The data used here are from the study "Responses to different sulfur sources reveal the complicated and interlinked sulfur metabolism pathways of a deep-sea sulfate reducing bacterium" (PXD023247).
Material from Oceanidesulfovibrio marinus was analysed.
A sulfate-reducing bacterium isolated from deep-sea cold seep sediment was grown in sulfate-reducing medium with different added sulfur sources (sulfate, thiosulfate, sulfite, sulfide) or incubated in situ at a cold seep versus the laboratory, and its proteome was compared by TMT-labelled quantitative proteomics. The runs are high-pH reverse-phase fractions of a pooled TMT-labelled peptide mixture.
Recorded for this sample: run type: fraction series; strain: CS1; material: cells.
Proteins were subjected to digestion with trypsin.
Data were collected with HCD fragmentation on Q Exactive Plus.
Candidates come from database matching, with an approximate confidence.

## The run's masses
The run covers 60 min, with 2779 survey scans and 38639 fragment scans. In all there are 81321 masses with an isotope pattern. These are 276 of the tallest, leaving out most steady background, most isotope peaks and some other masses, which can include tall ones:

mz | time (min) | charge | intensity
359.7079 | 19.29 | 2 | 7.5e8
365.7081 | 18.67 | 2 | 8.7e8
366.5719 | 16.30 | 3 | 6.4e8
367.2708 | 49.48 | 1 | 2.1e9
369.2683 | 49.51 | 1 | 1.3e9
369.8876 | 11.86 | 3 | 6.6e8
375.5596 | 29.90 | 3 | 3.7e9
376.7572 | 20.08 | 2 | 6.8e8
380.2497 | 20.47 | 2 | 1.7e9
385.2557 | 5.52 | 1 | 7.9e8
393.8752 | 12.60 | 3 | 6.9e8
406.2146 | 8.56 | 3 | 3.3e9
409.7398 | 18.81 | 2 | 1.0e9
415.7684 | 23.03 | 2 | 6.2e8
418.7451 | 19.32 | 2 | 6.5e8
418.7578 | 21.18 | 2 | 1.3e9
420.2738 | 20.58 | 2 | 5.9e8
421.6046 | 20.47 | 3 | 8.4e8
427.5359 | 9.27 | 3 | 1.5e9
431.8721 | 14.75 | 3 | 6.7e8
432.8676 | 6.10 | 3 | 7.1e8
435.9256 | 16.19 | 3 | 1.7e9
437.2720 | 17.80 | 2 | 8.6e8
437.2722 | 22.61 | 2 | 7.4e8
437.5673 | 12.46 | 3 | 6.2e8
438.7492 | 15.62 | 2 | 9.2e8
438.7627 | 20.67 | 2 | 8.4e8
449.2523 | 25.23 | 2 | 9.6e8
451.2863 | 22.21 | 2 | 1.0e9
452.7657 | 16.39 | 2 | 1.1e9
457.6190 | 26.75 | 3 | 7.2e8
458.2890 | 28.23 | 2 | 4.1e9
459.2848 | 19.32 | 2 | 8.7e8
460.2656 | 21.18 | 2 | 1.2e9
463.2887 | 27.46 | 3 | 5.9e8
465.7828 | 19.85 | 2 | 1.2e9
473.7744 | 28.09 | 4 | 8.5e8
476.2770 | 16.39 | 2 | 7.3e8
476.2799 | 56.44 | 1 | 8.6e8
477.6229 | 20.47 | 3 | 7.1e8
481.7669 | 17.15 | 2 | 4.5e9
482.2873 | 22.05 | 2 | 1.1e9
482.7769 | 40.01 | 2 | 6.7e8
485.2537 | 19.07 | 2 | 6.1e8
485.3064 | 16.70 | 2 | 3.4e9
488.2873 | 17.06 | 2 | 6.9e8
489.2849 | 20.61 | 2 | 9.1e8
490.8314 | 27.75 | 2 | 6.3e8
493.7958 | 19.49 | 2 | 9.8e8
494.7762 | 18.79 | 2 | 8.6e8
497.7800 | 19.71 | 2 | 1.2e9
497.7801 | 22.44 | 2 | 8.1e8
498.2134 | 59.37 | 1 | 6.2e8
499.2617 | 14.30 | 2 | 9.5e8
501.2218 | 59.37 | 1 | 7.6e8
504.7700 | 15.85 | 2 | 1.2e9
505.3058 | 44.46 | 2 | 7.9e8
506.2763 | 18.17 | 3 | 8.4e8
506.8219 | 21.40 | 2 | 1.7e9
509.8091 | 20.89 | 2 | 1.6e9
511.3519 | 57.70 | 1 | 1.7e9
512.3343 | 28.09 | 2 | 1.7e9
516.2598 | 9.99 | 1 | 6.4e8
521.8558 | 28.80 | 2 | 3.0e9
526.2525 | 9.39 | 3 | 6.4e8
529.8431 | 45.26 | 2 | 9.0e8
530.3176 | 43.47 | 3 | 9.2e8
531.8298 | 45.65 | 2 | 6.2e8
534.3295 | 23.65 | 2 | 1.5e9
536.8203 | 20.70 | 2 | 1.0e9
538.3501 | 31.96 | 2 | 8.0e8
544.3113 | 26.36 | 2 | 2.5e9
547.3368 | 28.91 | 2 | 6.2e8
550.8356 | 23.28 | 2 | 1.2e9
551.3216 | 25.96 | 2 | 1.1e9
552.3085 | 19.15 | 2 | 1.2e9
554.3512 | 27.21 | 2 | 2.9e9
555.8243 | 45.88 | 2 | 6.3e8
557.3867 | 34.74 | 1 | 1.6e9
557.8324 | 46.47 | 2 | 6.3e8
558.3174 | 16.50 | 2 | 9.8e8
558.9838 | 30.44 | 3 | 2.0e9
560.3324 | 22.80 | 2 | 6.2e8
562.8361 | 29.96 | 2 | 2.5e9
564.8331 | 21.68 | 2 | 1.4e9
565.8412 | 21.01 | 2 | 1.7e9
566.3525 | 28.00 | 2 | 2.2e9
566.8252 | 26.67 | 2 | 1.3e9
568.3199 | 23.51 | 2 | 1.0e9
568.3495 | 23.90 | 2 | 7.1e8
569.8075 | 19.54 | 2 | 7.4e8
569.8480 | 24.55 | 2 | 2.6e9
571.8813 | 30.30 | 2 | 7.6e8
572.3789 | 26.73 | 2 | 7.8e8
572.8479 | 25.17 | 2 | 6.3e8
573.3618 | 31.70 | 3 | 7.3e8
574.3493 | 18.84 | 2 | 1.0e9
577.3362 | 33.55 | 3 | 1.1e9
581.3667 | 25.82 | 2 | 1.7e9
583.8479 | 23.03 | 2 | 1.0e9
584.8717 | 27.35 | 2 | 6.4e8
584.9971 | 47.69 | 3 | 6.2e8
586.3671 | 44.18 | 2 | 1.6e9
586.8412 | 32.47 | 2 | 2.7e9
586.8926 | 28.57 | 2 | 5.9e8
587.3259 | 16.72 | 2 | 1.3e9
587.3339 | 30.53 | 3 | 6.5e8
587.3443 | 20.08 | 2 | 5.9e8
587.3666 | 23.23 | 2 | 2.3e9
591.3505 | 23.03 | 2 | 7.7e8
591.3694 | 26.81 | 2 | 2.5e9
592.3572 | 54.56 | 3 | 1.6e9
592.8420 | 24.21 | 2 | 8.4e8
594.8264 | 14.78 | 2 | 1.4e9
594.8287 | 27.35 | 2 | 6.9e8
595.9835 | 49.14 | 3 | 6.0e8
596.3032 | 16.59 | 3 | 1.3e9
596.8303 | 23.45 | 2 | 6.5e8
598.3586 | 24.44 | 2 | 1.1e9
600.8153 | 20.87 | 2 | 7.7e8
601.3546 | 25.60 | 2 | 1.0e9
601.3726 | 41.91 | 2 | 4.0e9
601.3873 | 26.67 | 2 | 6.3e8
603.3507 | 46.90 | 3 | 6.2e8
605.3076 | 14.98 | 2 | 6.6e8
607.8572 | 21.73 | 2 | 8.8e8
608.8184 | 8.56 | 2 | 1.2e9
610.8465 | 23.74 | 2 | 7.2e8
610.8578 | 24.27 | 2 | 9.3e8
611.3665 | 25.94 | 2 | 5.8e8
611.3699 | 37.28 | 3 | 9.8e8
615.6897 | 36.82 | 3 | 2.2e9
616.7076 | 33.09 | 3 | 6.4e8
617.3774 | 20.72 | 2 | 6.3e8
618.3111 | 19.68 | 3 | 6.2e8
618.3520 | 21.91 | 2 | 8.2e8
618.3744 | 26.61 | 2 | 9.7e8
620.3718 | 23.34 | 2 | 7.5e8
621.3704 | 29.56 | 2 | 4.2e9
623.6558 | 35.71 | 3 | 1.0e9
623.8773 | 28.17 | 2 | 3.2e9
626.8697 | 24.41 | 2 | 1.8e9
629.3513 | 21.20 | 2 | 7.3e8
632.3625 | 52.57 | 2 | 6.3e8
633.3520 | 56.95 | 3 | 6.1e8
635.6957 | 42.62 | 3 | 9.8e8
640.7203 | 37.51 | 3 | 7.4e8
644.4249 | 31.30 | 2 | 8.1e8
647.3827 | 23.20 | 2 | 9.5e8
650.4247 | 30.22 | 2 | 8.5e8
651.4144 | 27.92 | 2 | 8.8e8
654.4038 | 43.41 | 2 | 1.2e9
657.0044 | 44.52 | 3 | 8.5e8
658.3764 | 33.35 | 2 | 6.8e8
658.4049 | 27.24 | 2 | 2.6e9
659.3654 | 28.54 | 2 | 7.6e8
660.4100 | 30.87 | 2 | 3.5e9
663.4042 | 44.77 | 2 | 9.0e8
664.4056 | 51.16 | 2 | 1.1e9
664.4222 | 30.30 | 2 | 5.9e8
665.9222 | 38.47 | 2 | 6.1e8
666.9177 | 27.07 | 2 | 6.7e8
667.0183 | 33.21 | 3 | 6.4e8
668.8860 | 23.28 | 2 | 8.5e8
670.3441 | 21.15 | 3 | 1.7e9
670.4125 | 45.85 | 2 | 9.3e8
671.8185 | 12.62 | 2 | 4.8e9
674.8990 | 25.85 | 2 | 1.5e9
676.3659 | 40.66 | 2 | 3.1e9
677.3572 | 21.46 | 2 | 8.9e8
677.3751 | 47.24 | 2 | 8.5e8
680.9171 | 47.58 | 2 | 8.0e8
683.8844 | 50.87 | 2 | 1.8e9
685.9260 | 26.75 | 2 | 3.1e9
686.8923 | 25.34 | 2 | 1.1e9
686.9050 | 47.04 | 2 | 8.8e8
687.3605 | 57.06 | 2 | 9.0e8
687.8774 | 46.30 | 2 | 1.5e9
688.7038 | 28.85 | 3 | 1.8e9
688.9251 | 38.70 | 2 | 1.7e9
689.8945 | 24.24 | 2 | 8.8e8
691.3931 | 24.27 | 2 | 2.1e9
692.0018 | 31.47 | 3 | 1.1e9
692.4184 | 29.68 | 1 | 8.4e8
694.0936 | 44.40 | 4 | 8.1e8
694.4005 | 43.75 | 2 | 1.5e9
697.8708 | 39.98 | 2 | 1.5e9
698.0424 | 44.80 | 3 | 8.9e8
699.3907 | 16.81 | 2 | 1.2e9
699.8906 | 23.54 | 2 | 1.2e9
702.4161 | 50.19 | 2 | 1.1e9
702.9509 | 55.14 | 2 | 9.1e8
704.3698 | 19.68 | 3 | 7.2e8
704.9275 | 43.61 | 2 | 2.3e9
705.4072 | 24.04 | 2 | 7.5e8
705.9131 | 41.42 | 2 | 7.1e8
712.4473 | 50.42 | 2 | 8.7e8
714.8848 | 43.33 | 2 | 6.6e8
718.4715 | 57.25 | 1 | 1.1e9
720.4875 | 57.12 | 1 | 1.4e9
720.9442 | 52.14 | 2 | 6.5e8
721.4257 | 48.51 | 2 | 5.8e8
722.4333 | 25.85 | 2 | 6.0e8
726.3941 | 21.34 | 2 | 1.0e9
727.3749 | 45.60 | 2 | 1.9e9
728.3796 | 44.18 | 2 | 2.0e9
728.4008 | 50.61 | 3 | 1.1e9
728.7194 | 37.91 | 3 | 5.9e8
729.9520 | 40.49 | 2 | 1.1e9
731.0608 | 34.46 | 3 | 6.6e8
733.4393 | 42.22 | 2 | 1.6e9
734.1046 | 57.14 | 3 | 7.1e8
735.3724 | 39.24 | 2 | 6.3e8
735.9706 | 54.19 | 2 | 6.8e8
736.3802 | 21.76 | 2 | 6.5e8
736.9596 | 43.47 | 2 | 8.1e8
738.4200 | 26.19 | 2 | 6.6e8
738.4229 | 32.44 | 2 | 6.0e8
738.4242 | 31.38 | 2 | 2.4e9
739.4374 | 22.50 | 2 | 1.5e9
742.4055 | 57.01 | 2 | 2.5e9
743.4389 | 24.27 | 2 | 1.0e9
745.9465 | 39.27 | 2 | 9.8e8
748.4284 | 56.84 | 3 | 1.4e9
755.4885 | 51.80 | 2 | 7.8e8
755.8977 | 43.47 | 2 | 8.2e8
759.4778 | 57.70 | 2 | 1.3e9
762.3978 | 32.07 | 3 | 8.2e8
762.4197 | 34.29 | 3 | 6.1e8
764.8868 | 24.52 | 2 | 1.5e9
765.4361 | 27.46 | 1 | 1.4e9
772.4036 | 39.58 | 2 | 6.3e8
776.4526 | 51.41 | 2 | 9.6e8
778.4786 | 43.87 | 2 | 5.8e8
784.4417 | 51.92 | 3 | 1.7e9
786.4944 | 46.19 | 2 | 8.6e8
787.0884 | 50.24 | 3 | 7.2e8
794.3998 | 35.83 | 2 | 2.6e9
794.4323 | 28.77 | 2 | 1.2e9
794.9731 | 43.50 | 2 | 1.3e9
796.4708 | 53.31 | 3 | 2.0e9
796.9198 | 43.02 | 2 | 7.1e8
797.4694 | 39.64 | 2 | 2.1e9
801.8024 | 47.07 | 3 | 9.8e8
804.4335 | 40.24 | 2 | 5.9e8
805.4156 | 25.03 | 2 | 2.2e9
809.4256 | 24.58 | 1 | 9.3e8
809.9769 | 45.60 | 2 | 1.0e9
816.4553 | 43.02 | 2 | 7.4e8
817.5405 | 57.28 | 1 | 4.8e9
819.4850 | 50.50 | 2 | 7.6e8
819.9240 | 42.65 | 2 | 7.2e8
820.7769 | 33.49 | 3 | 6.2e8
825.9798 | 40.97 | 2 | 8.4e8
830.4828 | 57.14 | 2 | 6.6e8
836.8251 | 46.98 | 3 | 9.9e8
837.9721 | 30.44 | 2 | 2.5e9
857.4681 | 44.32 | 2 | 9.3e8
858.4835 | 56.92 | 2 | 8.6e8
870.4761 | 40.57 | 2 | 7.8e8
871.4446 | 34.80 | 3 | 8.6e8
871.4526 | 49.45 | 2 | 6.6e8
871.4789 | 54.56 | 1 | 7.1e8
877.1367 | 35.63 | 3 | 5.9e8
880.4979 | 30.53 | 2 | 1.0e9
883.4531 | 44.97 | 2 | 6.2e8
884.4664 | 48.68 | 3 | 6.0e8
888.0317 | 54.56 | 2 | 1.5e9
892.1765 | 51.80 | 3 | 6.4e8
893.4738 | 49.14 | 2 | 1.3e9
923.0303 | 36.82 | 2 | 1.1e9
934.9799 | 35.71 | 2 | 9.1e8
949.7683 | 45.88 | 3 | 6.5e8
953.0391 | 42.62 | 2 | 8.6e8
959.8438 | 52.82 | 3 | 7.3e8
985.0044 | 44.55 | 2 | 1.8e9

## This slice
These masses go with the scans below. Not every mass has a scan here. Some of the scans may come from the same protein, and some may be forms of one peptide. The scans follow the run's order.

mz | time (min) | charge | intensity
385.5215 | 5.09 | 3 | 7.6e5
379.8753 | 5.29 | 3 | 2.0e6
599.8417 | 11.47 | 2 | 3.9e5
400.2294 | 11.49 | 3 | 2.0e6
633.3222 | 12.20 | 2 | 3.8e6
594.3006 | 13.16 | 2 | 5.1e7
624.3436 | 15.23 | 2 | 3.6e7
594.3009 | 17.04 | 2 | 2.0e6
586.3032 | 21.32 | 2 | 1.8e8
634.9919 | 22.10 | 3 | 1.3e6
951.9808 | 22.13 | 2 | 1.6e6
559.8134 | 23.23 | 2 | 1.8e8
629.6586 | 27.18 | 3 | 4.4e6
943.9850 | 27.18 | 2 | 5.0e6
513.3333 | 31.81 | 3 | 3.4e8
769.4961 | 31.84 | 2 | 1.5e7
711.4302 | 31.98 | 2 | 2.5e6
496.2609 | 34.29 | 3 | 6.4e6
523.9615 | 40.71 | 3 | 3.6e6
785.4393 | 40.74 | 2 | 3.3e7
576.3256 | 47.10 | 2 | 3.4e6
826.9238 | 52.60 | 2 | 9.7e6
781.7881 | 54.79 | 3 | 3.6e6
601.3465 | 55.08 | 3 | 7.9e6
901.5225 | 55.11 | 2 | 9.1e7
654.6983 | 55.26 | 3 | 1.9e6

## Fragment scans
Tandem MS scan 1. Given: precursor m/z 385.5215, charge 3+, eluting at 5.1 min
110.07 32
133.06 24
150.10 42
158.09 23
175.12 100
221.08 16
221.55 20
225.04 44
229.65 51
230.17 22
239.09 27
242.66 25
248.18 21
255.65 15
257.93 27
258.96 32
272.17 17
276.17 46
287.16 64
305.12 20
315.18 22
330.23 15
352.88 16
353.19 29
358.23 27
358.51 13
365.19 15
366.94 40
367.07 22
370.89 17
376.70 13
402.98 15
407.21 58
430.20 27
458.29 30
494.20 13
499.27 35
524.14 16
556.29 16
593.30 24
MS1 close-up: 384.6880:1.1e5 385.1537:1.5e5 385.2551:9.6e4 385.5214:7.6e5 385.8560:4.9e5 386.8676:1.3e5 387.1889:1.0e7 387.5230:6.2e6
What it could be:
  (+229.16)-GAM(+15.99)DQMTR: 0.90
Explained peaks:
- y1, 175.12
- y2, 276.17
- y3, 407.21
- b2, 358.23
- y1-NH3, 158.09
- b4-CH4SO, 556.29
- a2, 330.23
- tag ion, 230.17

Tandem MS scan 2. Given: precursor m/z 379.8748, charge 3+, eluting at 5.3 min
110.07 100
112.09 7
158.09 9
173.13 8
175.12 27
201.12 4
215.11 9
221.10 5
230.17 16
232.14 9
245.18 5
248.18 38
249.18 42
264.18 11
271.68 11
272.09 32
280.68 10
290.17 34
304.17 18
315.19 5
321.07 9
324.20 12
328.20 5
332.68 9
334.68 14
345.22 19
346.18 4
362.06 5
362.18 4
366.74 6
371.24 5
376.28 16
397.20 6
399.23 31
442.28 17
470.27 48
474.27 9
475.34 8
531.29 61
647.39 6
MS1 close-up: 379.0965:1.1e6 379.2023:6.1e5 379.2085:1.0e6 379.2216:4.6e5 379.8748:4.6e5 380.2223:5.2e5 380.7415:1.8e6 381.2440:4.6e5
What it could be:
  RIEAHGELGR: 0.99
Explained peaks:
- y1, 175.12
- y2, 232.14
- y3, 345.22
- y4, 474.27
- y5, 531.29
- y6++, 334.68
- b3, 399.23
- b4, 470.27
- b5++, 304.17
- b6++, 332.68
- b7++, 397.20
- y1-NH3, 158.09
- y2-NH3, 215.11
- y3-NH3, 328.20
- a3, 371.24
- a4, 442.28
- H immonium, 110.07
- R-NH3 immonium, 112.09

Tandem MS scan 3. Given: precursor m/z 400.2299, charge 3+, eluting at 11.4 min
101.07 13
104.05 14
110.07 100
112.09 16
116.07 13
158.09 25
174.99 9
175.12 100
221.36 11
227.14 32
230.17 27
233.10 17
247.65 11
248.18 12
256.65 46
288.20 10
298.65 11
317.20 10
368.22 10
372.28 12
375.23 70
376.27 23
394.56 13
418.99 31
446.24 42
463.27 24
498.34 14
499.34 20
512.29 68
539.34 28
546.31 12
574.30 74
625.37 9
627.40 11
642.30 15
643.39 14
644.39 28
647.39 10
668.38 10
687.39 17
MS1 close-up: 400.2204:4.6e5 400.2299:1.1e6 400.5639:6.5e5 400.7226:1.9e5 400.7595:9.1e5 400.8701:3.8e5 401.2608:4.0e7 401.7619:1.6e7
What it could be:
  (+229.16)-SEQIHSLR: 0.99
Explained peaks:
- y1, 175.12
- y2, 288.20
- y3, 375.23
- y4, 512.29
- y4++, 256.65
- y5, 625.37
- b1, 317.20
- b2, 446.24
- b3, 574.30
- b4, 687.39
- y1-NH3, 158.09
- y4-H2O++, 247.65
- a3, 546.31
- p-NH3+++, 394.56
- Q immonium, 101.07
- H immonium, 110.07
- R-NH3 immonium, 112.09
- tag ion, 230.17

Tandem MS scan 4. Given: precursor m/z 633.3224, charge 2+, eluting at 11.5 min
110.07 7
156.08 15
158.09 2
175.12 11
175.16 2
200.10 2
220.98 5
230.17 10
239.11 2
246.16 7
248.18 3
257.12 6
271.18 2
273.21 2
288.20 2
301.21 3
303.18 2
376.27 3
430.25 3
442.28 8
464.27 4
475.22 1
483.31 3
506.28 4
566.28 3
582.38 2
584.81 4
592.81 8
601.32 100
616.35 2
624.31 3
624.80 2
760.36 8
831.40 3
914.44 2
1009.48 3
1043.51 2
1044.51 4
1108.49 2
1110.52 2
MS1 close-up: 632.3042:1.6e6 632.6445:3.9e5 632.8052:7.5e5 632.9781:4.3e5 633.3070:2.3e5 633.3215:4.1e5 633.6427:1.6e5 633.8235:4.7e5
What it could be:
  (+229.16)-AESQDAM(+15.99)LR: 0.99
Explained peaks:
- y1, 175.12
- y2, 288.20
- y4, 506.28
- b1, 301.21
- b2, 430.25
- b5, 760.36
- b6, 831.40
- y1-NH3, 158.09
- y2-NH3, 271.18
- y4-CH4SO, 442.28
- b7-CH4SO, 914.44
- a1, 273.21
- p-CH4SO++, 601.32
- p-H2O++, 624.31
- p-NH3++, 624.80
- tag ion, 230.17

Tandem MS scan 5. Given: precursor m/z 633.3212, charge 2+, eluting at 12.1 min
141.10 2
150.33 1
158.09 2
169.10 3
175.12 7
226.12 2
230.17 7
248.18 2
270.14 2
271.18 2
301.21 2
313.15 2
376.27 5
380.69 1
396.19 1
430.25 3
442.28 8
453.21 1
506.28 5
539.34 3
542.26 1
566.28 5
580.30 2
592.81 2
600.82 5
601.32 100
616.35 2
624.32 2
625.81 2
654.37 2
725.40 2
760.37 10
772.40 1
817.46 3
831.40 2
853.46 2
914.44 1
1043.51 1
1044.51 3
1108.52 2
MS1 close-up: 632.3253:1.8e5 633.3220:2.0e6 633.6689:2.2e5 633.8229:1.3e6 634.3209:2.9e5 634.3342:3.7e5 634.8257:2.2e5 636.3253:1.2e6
Same precursor as scan 4. The peaks in common include scan 4's b1, b2, b5, b6, y1 and y4.
What it could be:
  (+229.16)-AESQDAM(+15.99)LR: 0.99
Explained peaks:
- y1, 175.12
- y4, 506.28
- b1, 301.21
- b2, 430.25
- b5, 760.37
- b6, 831.40
- y1-NH3, 158.09
- y2-NH3, 271.18
- y4-CH4SO, 442.28
- y7-CH4SO, 772.40
- b7-CH4SO, 914.44
- p-CH4SO++, 601.32
- p-H2O++, 624.32
- tag ion, 230.17

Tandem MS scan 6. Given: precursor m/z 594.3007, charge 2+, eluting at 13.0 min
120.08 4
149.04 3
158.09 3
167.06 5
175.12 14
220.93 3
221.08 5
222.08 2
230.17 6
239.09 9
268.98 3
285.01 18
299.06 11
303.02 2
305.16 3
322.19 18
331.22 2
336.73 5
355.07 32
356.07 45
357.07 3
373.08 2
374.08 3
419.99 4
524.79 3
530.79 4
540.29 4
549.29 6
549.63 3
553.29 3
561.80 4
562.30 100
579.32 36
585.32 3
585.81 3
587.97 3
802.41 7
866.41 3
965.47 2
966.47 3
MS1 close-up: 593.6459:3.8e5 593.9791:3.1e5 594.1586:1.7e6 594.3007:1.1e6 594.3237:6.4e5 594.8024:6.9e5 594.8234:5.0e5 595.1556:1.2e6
What it could be:
  (+229.16)-TAM(+15.99)STEFR: 0.90
Explained peaks:
- y1, 175.12
- y2, 322.19
- b1, 331.22
- b3, 549.29
- b6, 866.41
- y1-NH3, 158.09
- y2-NH3, 305.16
- b6-CH4SO, 802.41
- p-CH4SO++, 562.30
- F immonium, 120.08
- tag ion, 230.17

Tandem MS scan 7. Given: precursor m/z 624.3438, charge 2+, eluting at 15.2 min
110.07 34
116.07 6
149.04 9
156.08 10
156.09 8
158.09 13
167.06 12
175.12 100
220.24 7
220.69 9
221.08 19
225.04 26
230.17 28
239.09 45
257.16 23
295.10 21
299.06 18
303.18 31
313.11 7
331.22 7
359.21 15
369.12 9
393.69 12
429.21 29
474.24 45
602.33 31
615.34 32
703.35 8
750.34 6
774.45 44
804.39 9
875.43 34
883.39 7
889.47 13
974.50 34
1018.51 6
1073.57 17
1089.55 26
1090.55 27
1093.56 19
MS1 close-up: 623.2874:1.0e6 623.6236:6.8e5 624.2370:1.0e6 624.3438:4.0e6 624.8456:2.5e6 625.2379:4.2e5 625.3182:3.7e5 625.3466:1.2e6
What it could be:
  (+229.16)-EN(+0.98)GTATAVVR: 0.99
Explained peaks:
- y1, 175.12
- y8, 774.45
- y9, 889.47
- b1, 359.21
- b2, 474.24
- b5, 703.35
- b6, 804.39
- b7, 875.43
- b8, 974.50
- b9, 1073.57
- y1-NH3, 158.09
- y2-NH3, 257.16
- a1, 331.22
- p-H2O++, 615.34
- tag ion, 230.17

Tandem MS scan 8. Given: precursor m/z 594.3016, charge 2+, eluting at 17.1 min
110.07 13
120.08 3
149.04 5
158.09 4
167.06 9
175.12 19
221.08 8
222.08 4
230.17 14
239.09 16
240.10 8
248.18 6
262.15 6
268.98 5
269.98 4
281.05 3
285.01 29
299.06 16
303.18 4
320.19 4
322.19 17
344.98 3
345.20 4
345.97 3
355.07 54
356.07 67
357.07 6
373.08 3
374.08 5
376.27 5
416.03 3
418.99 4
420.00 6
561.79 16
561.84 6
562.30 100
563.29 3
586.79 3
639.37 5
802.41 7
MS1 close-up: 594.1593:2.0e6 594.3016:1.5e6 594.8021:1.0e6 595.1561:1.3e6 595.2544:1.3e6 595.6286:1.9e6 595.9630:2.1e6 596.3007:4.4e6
What it could be:
  (+229.16)-TAM(+15.99)STEFR: 0.90
Explained peaks:
- y1, 175.12
- y2, 322.19
- y1-NH3, 158.09
- b6-CH4SO, 802.41
- p-CH4SO++, 562.30
- F immonium, 120.08
- tag ion, 230.17

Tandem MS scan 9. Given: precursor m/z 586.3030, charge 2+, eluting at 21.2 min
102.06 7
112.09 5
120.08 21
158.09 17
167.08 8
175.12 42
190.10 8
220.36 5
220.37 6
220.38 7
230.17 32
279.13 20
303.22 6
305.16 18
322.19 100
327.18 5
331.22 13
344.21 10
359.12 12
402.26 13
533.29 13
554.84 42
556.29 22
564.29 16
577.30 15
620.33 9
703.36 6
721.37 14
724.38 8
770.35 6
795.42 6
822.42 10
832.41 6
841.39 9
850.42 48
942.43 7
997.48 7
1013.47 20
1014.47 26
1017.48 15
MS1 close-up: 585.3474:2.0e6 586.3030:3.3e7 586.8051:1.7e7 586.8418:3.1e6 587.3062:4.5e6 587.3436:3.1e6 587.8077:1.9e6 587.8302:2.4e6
Compared with scan 6, the neutral mass is about 16.00 Da lighter. Shared peaks include scan 6's b1, y1 and y2. Shifted by that mass: scan 6's b3 to 533.29, b6 to 850.42.
What it could be:
  (+229.16)-TAMSTEFR: 0.99
Explained peaks:
- y1, 175.12
- y2, 322.19
- y6, 770.35
- y7, 841.39
- b1, 331.22
- b2, 402.26
- b3, 533.29
- b4, 620.33
- b5, 721.37
- b6, 850.42
- b7, 997.48
- y1-NH3, 158.09
- y2-NH3, 305.16
- b5-H2O, 703.36
- b6-H2O, 832.41
- a1, 303.22
- a6, 822.42
- p-H2O++, 577.30
- E immonium, 102.06
- R-NH3 immonium, 112.09
- F immonium, 120.08
- tag ion, 230.17

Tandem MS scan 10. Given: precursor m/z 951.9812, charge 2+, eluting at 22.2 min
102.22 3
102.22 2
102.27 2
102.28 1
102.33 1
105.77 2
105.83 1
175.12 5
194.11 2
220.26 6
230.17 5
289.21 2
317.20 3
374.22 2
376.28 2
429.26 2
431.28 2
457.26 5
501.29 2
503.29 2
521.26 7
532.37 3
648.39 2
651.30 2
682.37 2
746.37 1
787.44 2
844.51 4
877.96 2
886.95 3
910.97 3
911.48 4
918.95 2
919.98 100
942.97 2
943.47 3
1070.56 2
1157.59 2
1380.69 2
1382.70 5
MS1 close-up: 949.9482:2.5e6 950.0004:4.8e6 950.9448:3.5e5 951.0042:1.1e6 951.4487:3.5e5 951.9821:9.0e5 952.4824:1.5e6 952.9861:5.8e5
What it could be:
  (+229.16)-SGM(+15.99)PQSGPENAVSQLR: 0.99
Explained peaks:
- y1, 175.12
- y4, 503.29
- y7, 787.44
- y10, 1070.56
- y11, 1157.59
- y13, 1382.70
- b1, 317.20
- b2, 374.22
- b3, 521.26
- b5, 746.37
- b3-CH4SO, 457.26
- b5-CH4SO, 682.37
- a1, 289.21
- p-CH4SO++, 919.98
- p-H2O++, 942.97
- p-NH3++, 943.47
- tag ion, 230.17

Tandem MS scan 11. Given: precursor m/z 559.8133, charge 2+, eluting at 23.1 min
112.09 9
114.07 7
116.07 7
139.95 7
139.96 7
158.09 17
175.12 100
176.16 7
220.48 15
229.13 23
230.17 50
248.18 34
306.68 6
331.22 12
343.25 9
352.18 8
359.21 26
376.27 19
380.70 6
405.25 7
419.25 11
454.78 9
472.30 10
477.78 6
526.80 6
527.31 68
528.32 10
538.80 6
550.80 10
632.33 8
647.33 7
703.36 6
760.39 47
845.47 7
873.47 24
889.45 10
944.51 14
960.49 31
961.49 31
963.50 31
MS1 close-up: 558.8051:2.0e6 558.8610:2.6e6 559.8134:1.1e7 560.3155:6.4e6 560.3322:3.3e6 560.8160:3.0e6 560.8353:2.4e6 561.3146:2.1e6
What it could be:
  (+229.16)-ELC(+57.02)AGLAR: 0.99
Explained peaks:
- y1, 175.12
- y6, 647.33
- b1, 359.21
- b2, 472.30
- b3, 632.33
- b4, 703.36
- b5, 760.39
- b6, 873.47
- b7, 944.51
- y1-NH3, 158.09
- y2-NH3, 229.13
- a1, 331.22
- a6, 845.47
- p-H2O++, 550.80
- R-NH3 immonium, 112.09
- tag ion, 230.17

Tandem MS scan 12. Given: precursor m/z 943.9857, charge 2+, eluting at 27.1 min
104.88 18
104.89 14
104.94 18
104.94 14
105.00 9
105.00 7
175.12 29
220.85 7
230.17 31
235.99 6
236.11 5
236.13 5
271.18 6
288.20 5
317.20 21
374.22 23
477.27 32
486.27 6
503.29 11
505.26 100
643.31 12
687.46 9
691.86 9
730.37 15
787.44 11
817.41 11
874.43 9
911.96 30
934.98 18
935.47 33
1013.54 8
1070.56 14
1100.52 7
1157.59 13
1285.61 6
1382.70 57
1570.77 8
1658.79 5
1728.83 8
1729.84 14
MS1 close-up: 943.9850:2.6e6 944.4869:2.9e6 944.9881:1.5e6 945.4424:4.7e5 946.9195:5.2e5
Against scan 10, the neutral mass is about 15.99 Da lighter. The peaks in common include that scan's b1, b2, y1, y4, y7, y10, y11 and y13. Shifted by that mass: that scan's b3 to 505.26, b5 to 730.37.
What it could be:
  (+229.16)-SGMPQSGPENAVSQLR: 0.99
Explained peaks:
- y1, 175.12
- y2, 288.20
- y4, 503.29
- y7, 787.44
- y9, 1013.54
- y10, 1070.56
- y11, 1157.59
- y13, 1382.70
- y13++, 691.86
- y15, 1570.77
- b1, 317.20
- b2, 374.22
- b3, 505.26
- b5, 730.37
- b6, 817.41
- b7, 874.43
- b9, 1100.52
- b11, 1285.61
- y2-NH3, 271.18
- y4-NH3, 486.27
- a3, 477.27
- p-H2O++, 934.98
- p-NH3++, 935.47
- tag ion, 230.17

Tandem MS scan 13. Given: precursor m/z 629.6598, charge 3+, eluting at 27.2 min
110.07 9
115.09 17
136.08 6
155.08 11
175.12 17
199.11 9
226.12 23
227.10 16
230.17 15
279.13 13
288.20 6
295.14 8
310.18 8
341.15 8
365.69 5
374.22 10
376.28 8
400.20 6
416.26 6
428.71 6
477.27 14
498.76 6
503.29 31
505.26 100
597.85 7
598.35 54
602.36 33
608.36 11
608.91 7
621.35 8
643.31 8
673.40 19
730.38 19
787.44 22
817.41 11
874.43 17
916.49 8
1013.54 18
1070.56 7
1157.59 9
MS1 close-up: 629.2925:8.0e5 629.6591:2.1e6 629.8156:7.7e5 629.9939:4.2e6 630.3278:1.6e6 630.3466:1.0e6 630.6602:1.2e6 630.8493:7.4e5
Same neutral mass as scan 12, at another charge and at about the same time. The peaks in common include that scan's b7, y1, y2, y4, y7, y9, y10 and y11.
What it could be:
  (+229.16)-SGMPQSGPENAVSQLR: 0.99
Explained peaks:
- y1, 175.12
- y2, 288.20
- y3, 416.26
- y4, 503.29
- y5, 602.36
- y6, 673.40
- y7, 787.44
- y8, 916.49
- y9, 1013.54
- y10, 1070.56
- y11, 1157.59
- b2, 374.22
- b3, 505.26
- b5, 730.38
- b6, 817.41
- b7, 874.43
- y9-NH3++, 498.76
- a3, 477.27
- internal-GP, 155.08
- internal-PE-CO, 199.11
- internal-PQ, 226.12
- internal-PE, 227.10
- internal-PEN, 341.15
- tag ion, 230.17

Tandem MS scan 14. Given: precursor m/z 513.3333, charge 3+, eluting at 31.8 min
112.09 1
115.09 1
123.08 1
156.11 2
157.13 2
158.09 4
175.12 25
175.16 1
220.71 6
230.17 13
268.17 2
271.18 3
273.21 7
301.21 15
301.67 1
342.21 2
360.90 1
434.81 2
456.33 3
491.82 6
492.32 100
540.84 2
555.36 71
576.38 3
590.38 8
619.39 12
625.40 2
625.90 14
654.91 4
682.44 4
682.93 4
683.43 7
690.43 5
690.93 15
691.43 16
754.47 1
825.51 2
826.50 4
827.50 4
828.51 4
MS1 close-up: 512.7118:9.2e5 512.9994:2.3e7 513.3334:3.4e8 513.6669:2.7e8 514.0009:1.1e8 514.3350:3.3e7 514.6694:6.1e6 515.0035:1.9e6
What it could be:
  (+229.16)-APLK(+229.16)DPVALR: 0.99
Explained peaks:
- y1, 175.12
- y5, 555.36
- y9++, 619.39
- b1, 301.21
- b4++, 434.81
- b5++, 492.32
- b6++, 540.84
- b7++, 590.38
- b8++, 625.90
- b9++, 682.44
- y1-NH3, 158.09
- y2-NH3, 271.18
- y3-NH3, 342.21
- a1, 273.21
- internal-PVA, 268.17
- internal-PLK(+229.16)D, 683.43
- R-NH3 immonium, 112.09
- tag ion, 230.17
- b9++ M+1, 682.93

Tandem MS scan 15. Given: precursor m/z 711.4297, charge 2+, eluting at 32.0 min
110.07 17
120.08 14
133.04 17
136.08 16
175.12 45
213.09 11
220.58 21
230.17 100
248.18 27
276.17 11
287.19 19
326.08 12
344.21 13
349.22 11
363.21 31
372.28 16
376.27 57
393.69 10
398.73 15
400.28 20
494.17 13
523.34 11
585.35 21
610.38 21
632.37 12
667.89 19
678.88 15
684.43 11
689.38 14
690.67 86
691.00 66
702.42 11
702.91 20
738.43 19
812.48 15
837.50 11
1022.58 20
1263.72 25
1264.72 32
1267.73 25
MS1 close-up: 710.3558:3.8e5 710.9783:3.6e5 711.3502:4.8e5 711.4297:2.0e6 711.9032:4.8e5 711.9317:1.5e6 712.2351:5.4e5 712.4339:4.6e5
What it could be:
  (+229.16)-GIGQVQSFK(+229.16): 0.99
Explained peaks:
- y1, 376.27
- y2, 523.34
- y3, 610.38
- y4, 738.43
- y5, 837.50
- y7, 1022.58
- b1, 287.19
- b2, 400.28
- b4, 585.35
- b5, 684.43
- b6, 812.48
- a2, 372.28
- p-H2O++, 702.42
- p-NH3++, 702.91
- F immonium, 120.08
- tag ion, 230.17

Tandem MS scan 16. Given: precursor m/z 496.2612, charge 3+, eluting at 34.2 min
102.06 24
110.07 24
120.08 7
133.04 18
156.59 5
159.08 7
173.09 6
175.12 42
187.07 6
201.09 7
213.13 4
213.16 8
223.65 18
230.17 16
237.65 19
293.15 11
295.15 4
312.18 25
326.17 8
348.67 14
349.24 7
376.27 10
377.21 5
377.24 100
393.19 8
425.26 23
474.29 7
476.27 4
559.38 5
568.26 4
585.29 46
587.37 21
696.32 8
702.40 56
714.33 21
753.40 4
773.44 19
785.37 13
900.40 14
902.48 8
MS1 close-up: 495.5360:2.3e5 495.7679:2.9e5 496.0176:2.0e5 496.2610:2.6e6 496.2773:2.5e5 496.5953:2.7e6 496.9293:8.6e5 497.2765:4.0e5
What it could be:
  (+229.16)-FPLDAEC(+57.02)LHR: 0.99
Explained peaks:
- y1, 175.12
- y2, 312.18
- y2++, 156.59
- y3, 425.26
- y3++, 213.13
- y4, 585.29
- y4++, 293.15
- y5, 714.33
- y6, 785.37
- y6++, 393.19
- y7, 900.40
- b1, 377.24
- b2, 474.29
- b3, 587.37
- b4, 702.40
- b5, 773.44
- b6, 902.48
- y2-NH3, 295.15
- y4-NH3, 568.26
- y5-H2O, 696.32
- y5-H2O++, 348.67
- a1, 349.24
- a3, 559.38
- internal-DA-CO, 159.08
- internal-AE-CO, 173.09
- internal-DA, 187.07
- internal-AE, 201.09
- internal-PLD, 326.17
- E immonium, 102.06
- H immonium, 110.07
- F immonium, 120.08
- C(cam) immonium, 133.04
- tag ion, 230.17

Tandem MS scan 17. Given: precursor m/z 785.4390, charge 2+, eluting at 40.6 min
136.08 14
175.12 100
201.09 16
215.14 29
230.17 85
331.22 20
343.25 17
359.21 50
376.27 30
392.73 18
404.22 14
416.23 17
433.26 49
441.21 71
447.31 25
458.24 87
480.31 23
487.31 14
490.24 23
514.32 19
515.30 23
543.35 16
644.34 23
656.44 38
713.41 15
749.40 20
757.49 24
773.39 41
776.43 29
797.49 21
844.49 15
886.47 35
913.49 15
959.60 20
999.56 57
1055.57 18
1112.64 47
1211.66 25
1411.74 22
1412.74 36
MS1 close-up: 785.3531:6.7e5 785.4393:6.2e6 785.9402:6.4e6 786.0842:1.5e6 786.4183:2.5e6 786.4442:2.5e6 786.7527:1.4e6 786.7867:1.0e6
What it could be:
  (+229.16)-EGVEEILIPGER: 0.99
Explained peaks:
- y1, 175.12
- y4, 458.24
- y7, 797.49
- y9, 1055.57
- y11, 1211.66
- b1, 359.21
- b2, 416.23
- b3, 515.30
- b4, 644.34
- b5, 773.39
- b6, 886.47
- b7, 999.56
- b8, 1112.64
- y4-NH3, 441.21
- a1, 331.22
- a3, 487.31
- p-H2O++, 776.43
- tag ion, 230.17
Likely interfering peptide: (+229.16)-NAVAQAEAEGQDVVILDTAGR [z=3] - y4 404.22, b3 514.32, b5 713.41, y8 844.49, b7 913.49

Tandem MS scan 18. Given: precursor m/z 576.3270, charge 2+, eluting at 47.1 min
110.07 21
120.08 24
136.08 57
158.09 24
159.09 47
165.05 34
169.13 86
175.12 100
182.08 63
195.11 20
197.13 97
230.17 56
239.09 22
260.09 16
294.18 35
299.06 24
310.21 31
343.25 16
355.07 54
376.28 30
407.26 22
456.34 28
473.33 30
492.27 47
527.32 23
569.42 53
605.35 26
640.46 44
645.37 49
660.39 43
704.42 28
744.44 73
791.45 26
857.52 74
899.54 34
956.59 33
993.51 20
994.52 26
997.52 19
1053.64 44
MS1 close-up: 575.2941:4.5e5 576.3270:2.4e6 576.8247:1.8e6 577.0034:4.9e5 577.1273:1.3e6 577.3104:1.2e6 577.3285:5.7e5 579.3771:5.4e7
What it could be:
  (+229.16)-FDLVSWR: 0.99
Explained peaks:
- y1, 175.12
- y5, 660.39
- b2, 492.27
- b3, 605.35
- b4, 704.42
- b5, 791.45
- y1-NH3, 158.09
- F immonium, 120.08
- W immonium, 159.09
- tag ion, 230.17

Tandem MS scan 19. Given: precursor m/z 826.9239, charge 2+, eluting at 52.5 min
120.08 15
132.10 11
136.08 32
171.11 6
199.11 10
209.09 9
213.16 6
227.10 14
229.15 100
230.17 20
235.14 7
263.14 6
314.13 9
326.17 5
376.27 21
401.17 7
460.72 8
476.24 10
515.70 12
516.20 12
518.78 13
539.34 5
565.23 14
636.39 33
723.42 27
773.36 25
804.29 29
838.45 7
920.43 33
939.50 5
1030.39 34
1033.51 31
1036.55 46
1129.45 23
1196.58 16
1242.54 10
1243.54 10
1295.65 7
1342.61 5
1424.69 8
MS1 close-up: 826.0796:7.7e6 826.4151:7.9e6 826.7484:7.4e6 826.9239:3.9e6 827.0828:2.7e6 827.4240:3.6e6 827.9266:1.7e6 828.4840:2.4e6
What it could be:
  (+229.16)-NNEADFIYVEPL: 0.99
Explained peaks:
- y1, 132.10
- y2, 229.15
- b5, 773.36
- b6, 920.43
- b7, 1033.51
- b8, 1196.58
- b9, 1295.65
- b10, 1424.69
- internal-VEP, 326.17
- F immonium, 120.08
- Y immonium, 136.08
- tag ion, 230.17

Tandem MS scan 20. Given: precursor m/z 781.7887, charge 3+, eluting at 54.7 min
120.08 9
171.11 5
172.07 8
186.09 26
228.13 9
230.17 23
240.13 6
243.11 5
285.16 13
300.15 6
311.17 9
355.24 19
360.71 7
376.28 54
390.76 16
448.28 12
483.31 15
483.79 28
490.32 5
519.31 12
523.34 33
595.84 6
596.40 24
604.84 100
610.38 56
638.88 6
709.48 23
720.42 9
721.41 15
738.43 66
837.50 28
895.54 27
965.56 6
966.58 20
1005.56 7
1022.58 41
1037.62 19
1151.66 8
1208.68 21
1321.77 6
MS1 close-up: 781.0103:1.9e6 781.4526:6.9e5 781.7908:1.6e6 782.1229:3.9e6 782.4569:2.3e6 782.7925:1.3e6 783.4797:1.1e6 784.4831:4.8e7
Against scan 15, this peptide measures about 921.50 Da heavier. The peaks in common include scan 15's y1, y2, y3, y4, y5 and y7. Moved by the same mass: scan 15's b1 to 1208.68 (b11 here), b2 to 1321.77 (b12 here).
What it could be:
  (+229.16)-PGVLLADAANGIGQVQSFK(+229.16): 0.99
Explained peaks:
- y1, 376.28
- y2, 523.34
- y3, 610.38
- y4, 738.43
- y5, 837.50
- y6, 965.56
- y7, 1022.58
- b3, 483.31
- b4, 596.40
- b5, 709.48
- b7, 895.54
- b8, 966.58
- b9, 1037.62
- b10, 1151.66
- b11, 1208.68
- b12, 1321.77
- y4-H2O, 720.42
- y4-NH3, 721.41
- y4-H2O++, 360.71
- y7-NH3, 1005.56
- internal-GI, 171.11
- internal-NG, 172.07
- internal-AN, 186.09
- internal-QV, 228.13
- internal-ANG, 243.11
- internal-NGI, 285.16
- internal-LAD, 300.15
- F immonium, 120.08
- tag ion, 230.17

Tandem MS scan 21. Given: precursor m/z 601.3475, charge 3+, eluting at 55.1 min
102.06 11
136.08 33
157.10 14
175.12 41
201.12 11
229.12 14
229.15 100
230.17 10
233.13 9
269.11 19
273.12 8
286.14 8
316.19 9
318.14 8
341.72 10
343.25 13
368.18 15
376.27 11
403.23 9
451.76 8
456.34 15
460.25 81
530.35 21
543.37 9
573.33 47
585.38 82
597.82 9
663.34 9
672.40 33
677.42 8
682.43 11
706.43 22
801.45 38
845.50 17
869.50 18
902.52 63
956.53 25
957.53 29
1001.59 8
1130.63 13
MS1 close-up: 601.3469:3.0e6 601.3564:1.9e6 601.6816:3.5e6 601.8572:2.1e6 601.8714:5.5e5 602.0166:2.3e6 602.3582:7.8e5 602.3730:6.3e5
What it could be:
  (+229.16)-LLEPYGVEVLGLDR: 0.99
Explained peaks:
- y1, 175.12
- y3, 403.23
- y4, 460.25
- y5, 573.33
- y6, 672.40
- y7, 801.45
- y9, 957.53
- b1, 343.25
- b2, 456.34
- b3, 585.38
- b4, 682.43
- b5, 845.50
- b6, 902.52
- b7, 1001.59
- b8, 1130.63
- y2-NH3, 273.12
- internal-GV, 157.10
- internal-VE-CO, 201.12
- internal-VE, 229.12
- internal-GVE, 286.14
- internal-PYG, 318.14
- E immonium, 102.06
- Y immonium, 136.08
- tag ion, 230.17

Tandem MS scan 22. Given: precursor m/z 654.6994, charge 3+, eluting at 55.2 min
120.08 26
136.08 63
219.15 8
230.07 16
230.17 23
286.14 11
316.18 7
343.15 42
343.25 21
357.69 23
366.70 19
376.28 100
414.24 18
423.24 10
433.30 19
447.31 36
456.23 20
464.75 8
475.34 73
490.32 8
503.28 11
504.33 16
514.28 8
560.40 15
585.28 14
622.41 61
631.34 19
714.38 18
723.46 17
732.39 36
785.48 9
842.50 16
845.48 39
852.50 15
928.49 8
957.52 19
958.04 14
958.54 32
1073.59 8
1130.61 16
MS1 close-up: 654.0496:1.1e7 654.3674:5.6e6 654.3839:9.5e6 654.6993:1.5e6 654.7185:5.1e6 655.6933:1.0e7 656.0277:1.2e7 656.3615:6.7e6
What it could be:
  (+229.16)-VGENLDAVADMLAGK(+229.16) via the M+1 peak: 0.75
Explained peaks:
- y1, 376.28
- y2, 433.30
- y3, 504.33
- b7, 928.49
- y6-H2O, 845.48
- y6-H2O++, 423.24
- internal-DAV, 286.14
- tag ion, 230.17

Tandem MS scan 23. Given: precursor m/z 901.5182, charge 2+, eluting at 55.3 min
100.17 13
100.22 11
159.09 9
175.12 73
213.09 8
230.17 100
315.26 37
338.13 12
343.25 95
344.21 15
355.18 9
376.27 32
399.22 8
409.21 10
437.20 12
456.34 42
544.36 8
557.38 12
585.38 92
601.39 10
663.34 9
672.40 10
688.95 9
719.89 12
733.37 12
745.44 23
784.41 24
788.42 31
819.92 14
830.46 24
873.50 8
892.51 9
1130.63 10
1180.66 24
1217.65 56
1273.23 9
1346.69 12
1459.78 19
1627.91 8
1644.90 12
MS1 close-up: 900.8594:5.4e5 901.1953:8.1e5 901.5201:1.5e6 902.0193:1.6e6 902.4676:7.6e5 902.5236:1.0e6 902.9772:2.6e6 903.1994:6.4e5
The same neutral mass as scan 21, at another charge and at about the same time. The peaks in common include that scan's b1, b2, b3, b8, y1 and y6.
What it could be:
  (+229.16)-LLEPYGVEVLGLDR: 0.90
Explained peaks:
- y1, 175.12
- y6, 672.40
- y11, 1217.65
- y12, 1346.69
- y13, 1459.78
- b1, 343.25
- b2, 456.34
- b3, 585.38
- b8, 1130.63
- b13, 1627.91
- a1, 315.26
- a3, 557.38
- p-H2O++, 892.51
- internal-EVLG, 399.22
- tag ion, 230.17

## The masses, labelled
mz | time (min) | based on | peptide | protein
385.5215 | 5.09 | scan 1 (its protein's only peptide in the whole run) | (+229.16)-GAM(+15.99)DQMTR | 2-deoxy-D-gluconate 3-dehydrogenase (A0A6P1ZK83) (rests on one peptide)
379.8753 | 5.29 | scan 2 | RIEAHGELGR | Ferrous iron transport protein A (A0A6P1ZES1)
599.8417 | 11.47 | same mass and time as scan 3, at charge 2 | (+229.16)-SEQIHSLR | Ferrous iron transport protein A (A0A6P1ZES1)
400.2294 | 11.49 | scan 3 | (+229.16)-SEQIHSLR | Ferrous iron transport protein A (A0A6P1ZES1)
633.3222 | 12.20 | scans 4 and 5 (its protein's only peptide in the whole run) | (+229.16)-AESQDAM(+15.99)LR | pspA (rests on one peptide)
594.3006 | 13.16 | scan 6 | (+229.16)-TAM(+15.99)STEFR | Uncharacterized protein (A0A6P1ZL32)
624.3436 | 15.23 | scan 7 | (+229.16)-EN(+0.98)GTATAVVR | Ldh family oxidoreductase (A0A6P1ZEJ5)
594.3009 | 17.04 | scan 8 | (+229.16)-TAM(+15.99)STEFR | Uncharacterized protein (A0A6P1ZL32)
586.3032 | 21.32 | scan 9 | (+229.16)-TAMSTEFR | Uncharacterized protein (A0A6P1ZL32)
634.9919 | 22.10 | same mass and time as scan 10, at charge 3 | (+229.16)-SGM(+15.99)PQSGPENAVSQLR | Uncharacterized protein (A0A6P1ZL32)
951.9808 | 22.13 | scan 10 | (+229.16)-SGM(+15.99)PQSGPENAVSQLR | Uncharacterized protein (A0A6P1ZL32)
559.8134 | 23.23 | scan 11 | (+229.16)-ELC(+57.02)AGLAR | Ldh family oxidoreductase (A0A6P1ZEJ5)
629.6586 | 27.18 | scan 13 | (+229.16)-SGMPQSGPENAVSQLR | Uncharacterized protein (A0A6P1ZL32)
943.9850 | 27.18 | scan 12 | (+229.16)-SGMPQSGPENAVSQLR | Uncharacterized protein (A0A6P1ZL32)
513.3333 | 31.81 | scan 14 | (+229.16)-APLK(+229.16)DPVALR | Ferrous iron transport protein A (A0A6P1ZES1)
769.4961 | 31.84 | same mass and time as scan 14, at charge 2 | (+229.16)-APLK(+229.16)DPVALR | Ferrous iron transport protein A (A0A6P1ZES1)
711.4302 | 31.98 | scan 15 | (+229.16)-GIGQVQSFK(+229.16) | Ldh family oxidoreductase (A0A6P1ZEJ5)
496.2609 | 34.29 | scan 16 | (+229.16)-FPLDAEC(+57.02)LHR | PD-(D/E)XK nuclease family protein (A0ABX6NFE1)
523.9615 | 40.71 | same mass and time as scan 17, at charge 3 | (+229.16)-EGVEEILIPGER | Ldh family oxidoreductase (A0A6P1ZEJ5)
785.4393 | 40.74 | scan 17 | (+229.16)-EGVEEILIPGER | Ldh family oxidoreductase (A0A6P1ZEJ5)
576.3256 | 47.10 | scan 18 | (+229.16)-FDLVSWR | PD-(D/E)XK nuclease family protein (A0ABX6NFE1)
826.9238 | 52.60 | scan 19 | (+229.16)-NNEADFIYVEPL | Ferrous iron transport protein A (A0A6P1ZES1)
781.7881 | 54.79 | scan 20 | (+229.16)-PGVLLADAANGIGQVQSFK(+229.16) | Ldh family oxidoreductase (A0A6P1ZEJ5)
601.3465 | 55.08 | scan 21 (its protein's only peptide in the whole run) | (+229.16)-LLEPYGVEVLGLDR | dITP/XTP pyrophosphatase (A0A6P1ZMX4) (rests on one peptide)
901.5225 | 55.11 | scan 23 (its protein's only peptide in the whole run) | (+229.16)-LLEPYGVEVLGLDR | dITP/XTP pyrophosphatase (A0A6P1ZMX4) (rests on one peptide)
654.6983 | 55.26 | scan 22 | (+229.16)-VGENLDAVADMLAGK(+229.16) via the M+1 peak (uncertain) | PD-(D/E)XK nuclease family protein (A0ABX6NFE1), if the peptide is right

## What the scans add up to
- Scans 2, 3, 14 and 19: 4 peptides of Ferrous iron transport protein A (DQK91_19655, A0A6P1ZES1). These scans cover residues 2-9, 21-30, 49-58 and 68-79 of its 83 residues.
- Scans 6, 8, 9, 10, 12 and 13: 2 peptides of Uncharacterized protein (DQK91_05070, A0A6P1ZL32). These scans cover residues 40-55 and 59-66 of its 72 residues.
- Scans 7, 11, 15, 17 and 20: 5 peptides of Ldh family oxidoreductase (DQK91_15650, A0A6P1ZEJ5). These scans cover residues 15-22, 79-97, 108-117 and 304-315 of its 355 residues.
- Scans 16 and 18: 2 peptides of PD-(D/E)XK nuclease family protein (E8L03_05775, A0ABX6NFE1). These scans cover residues 6-12 and 500-509 of its 1012 residues. Scan 22 may belong here too.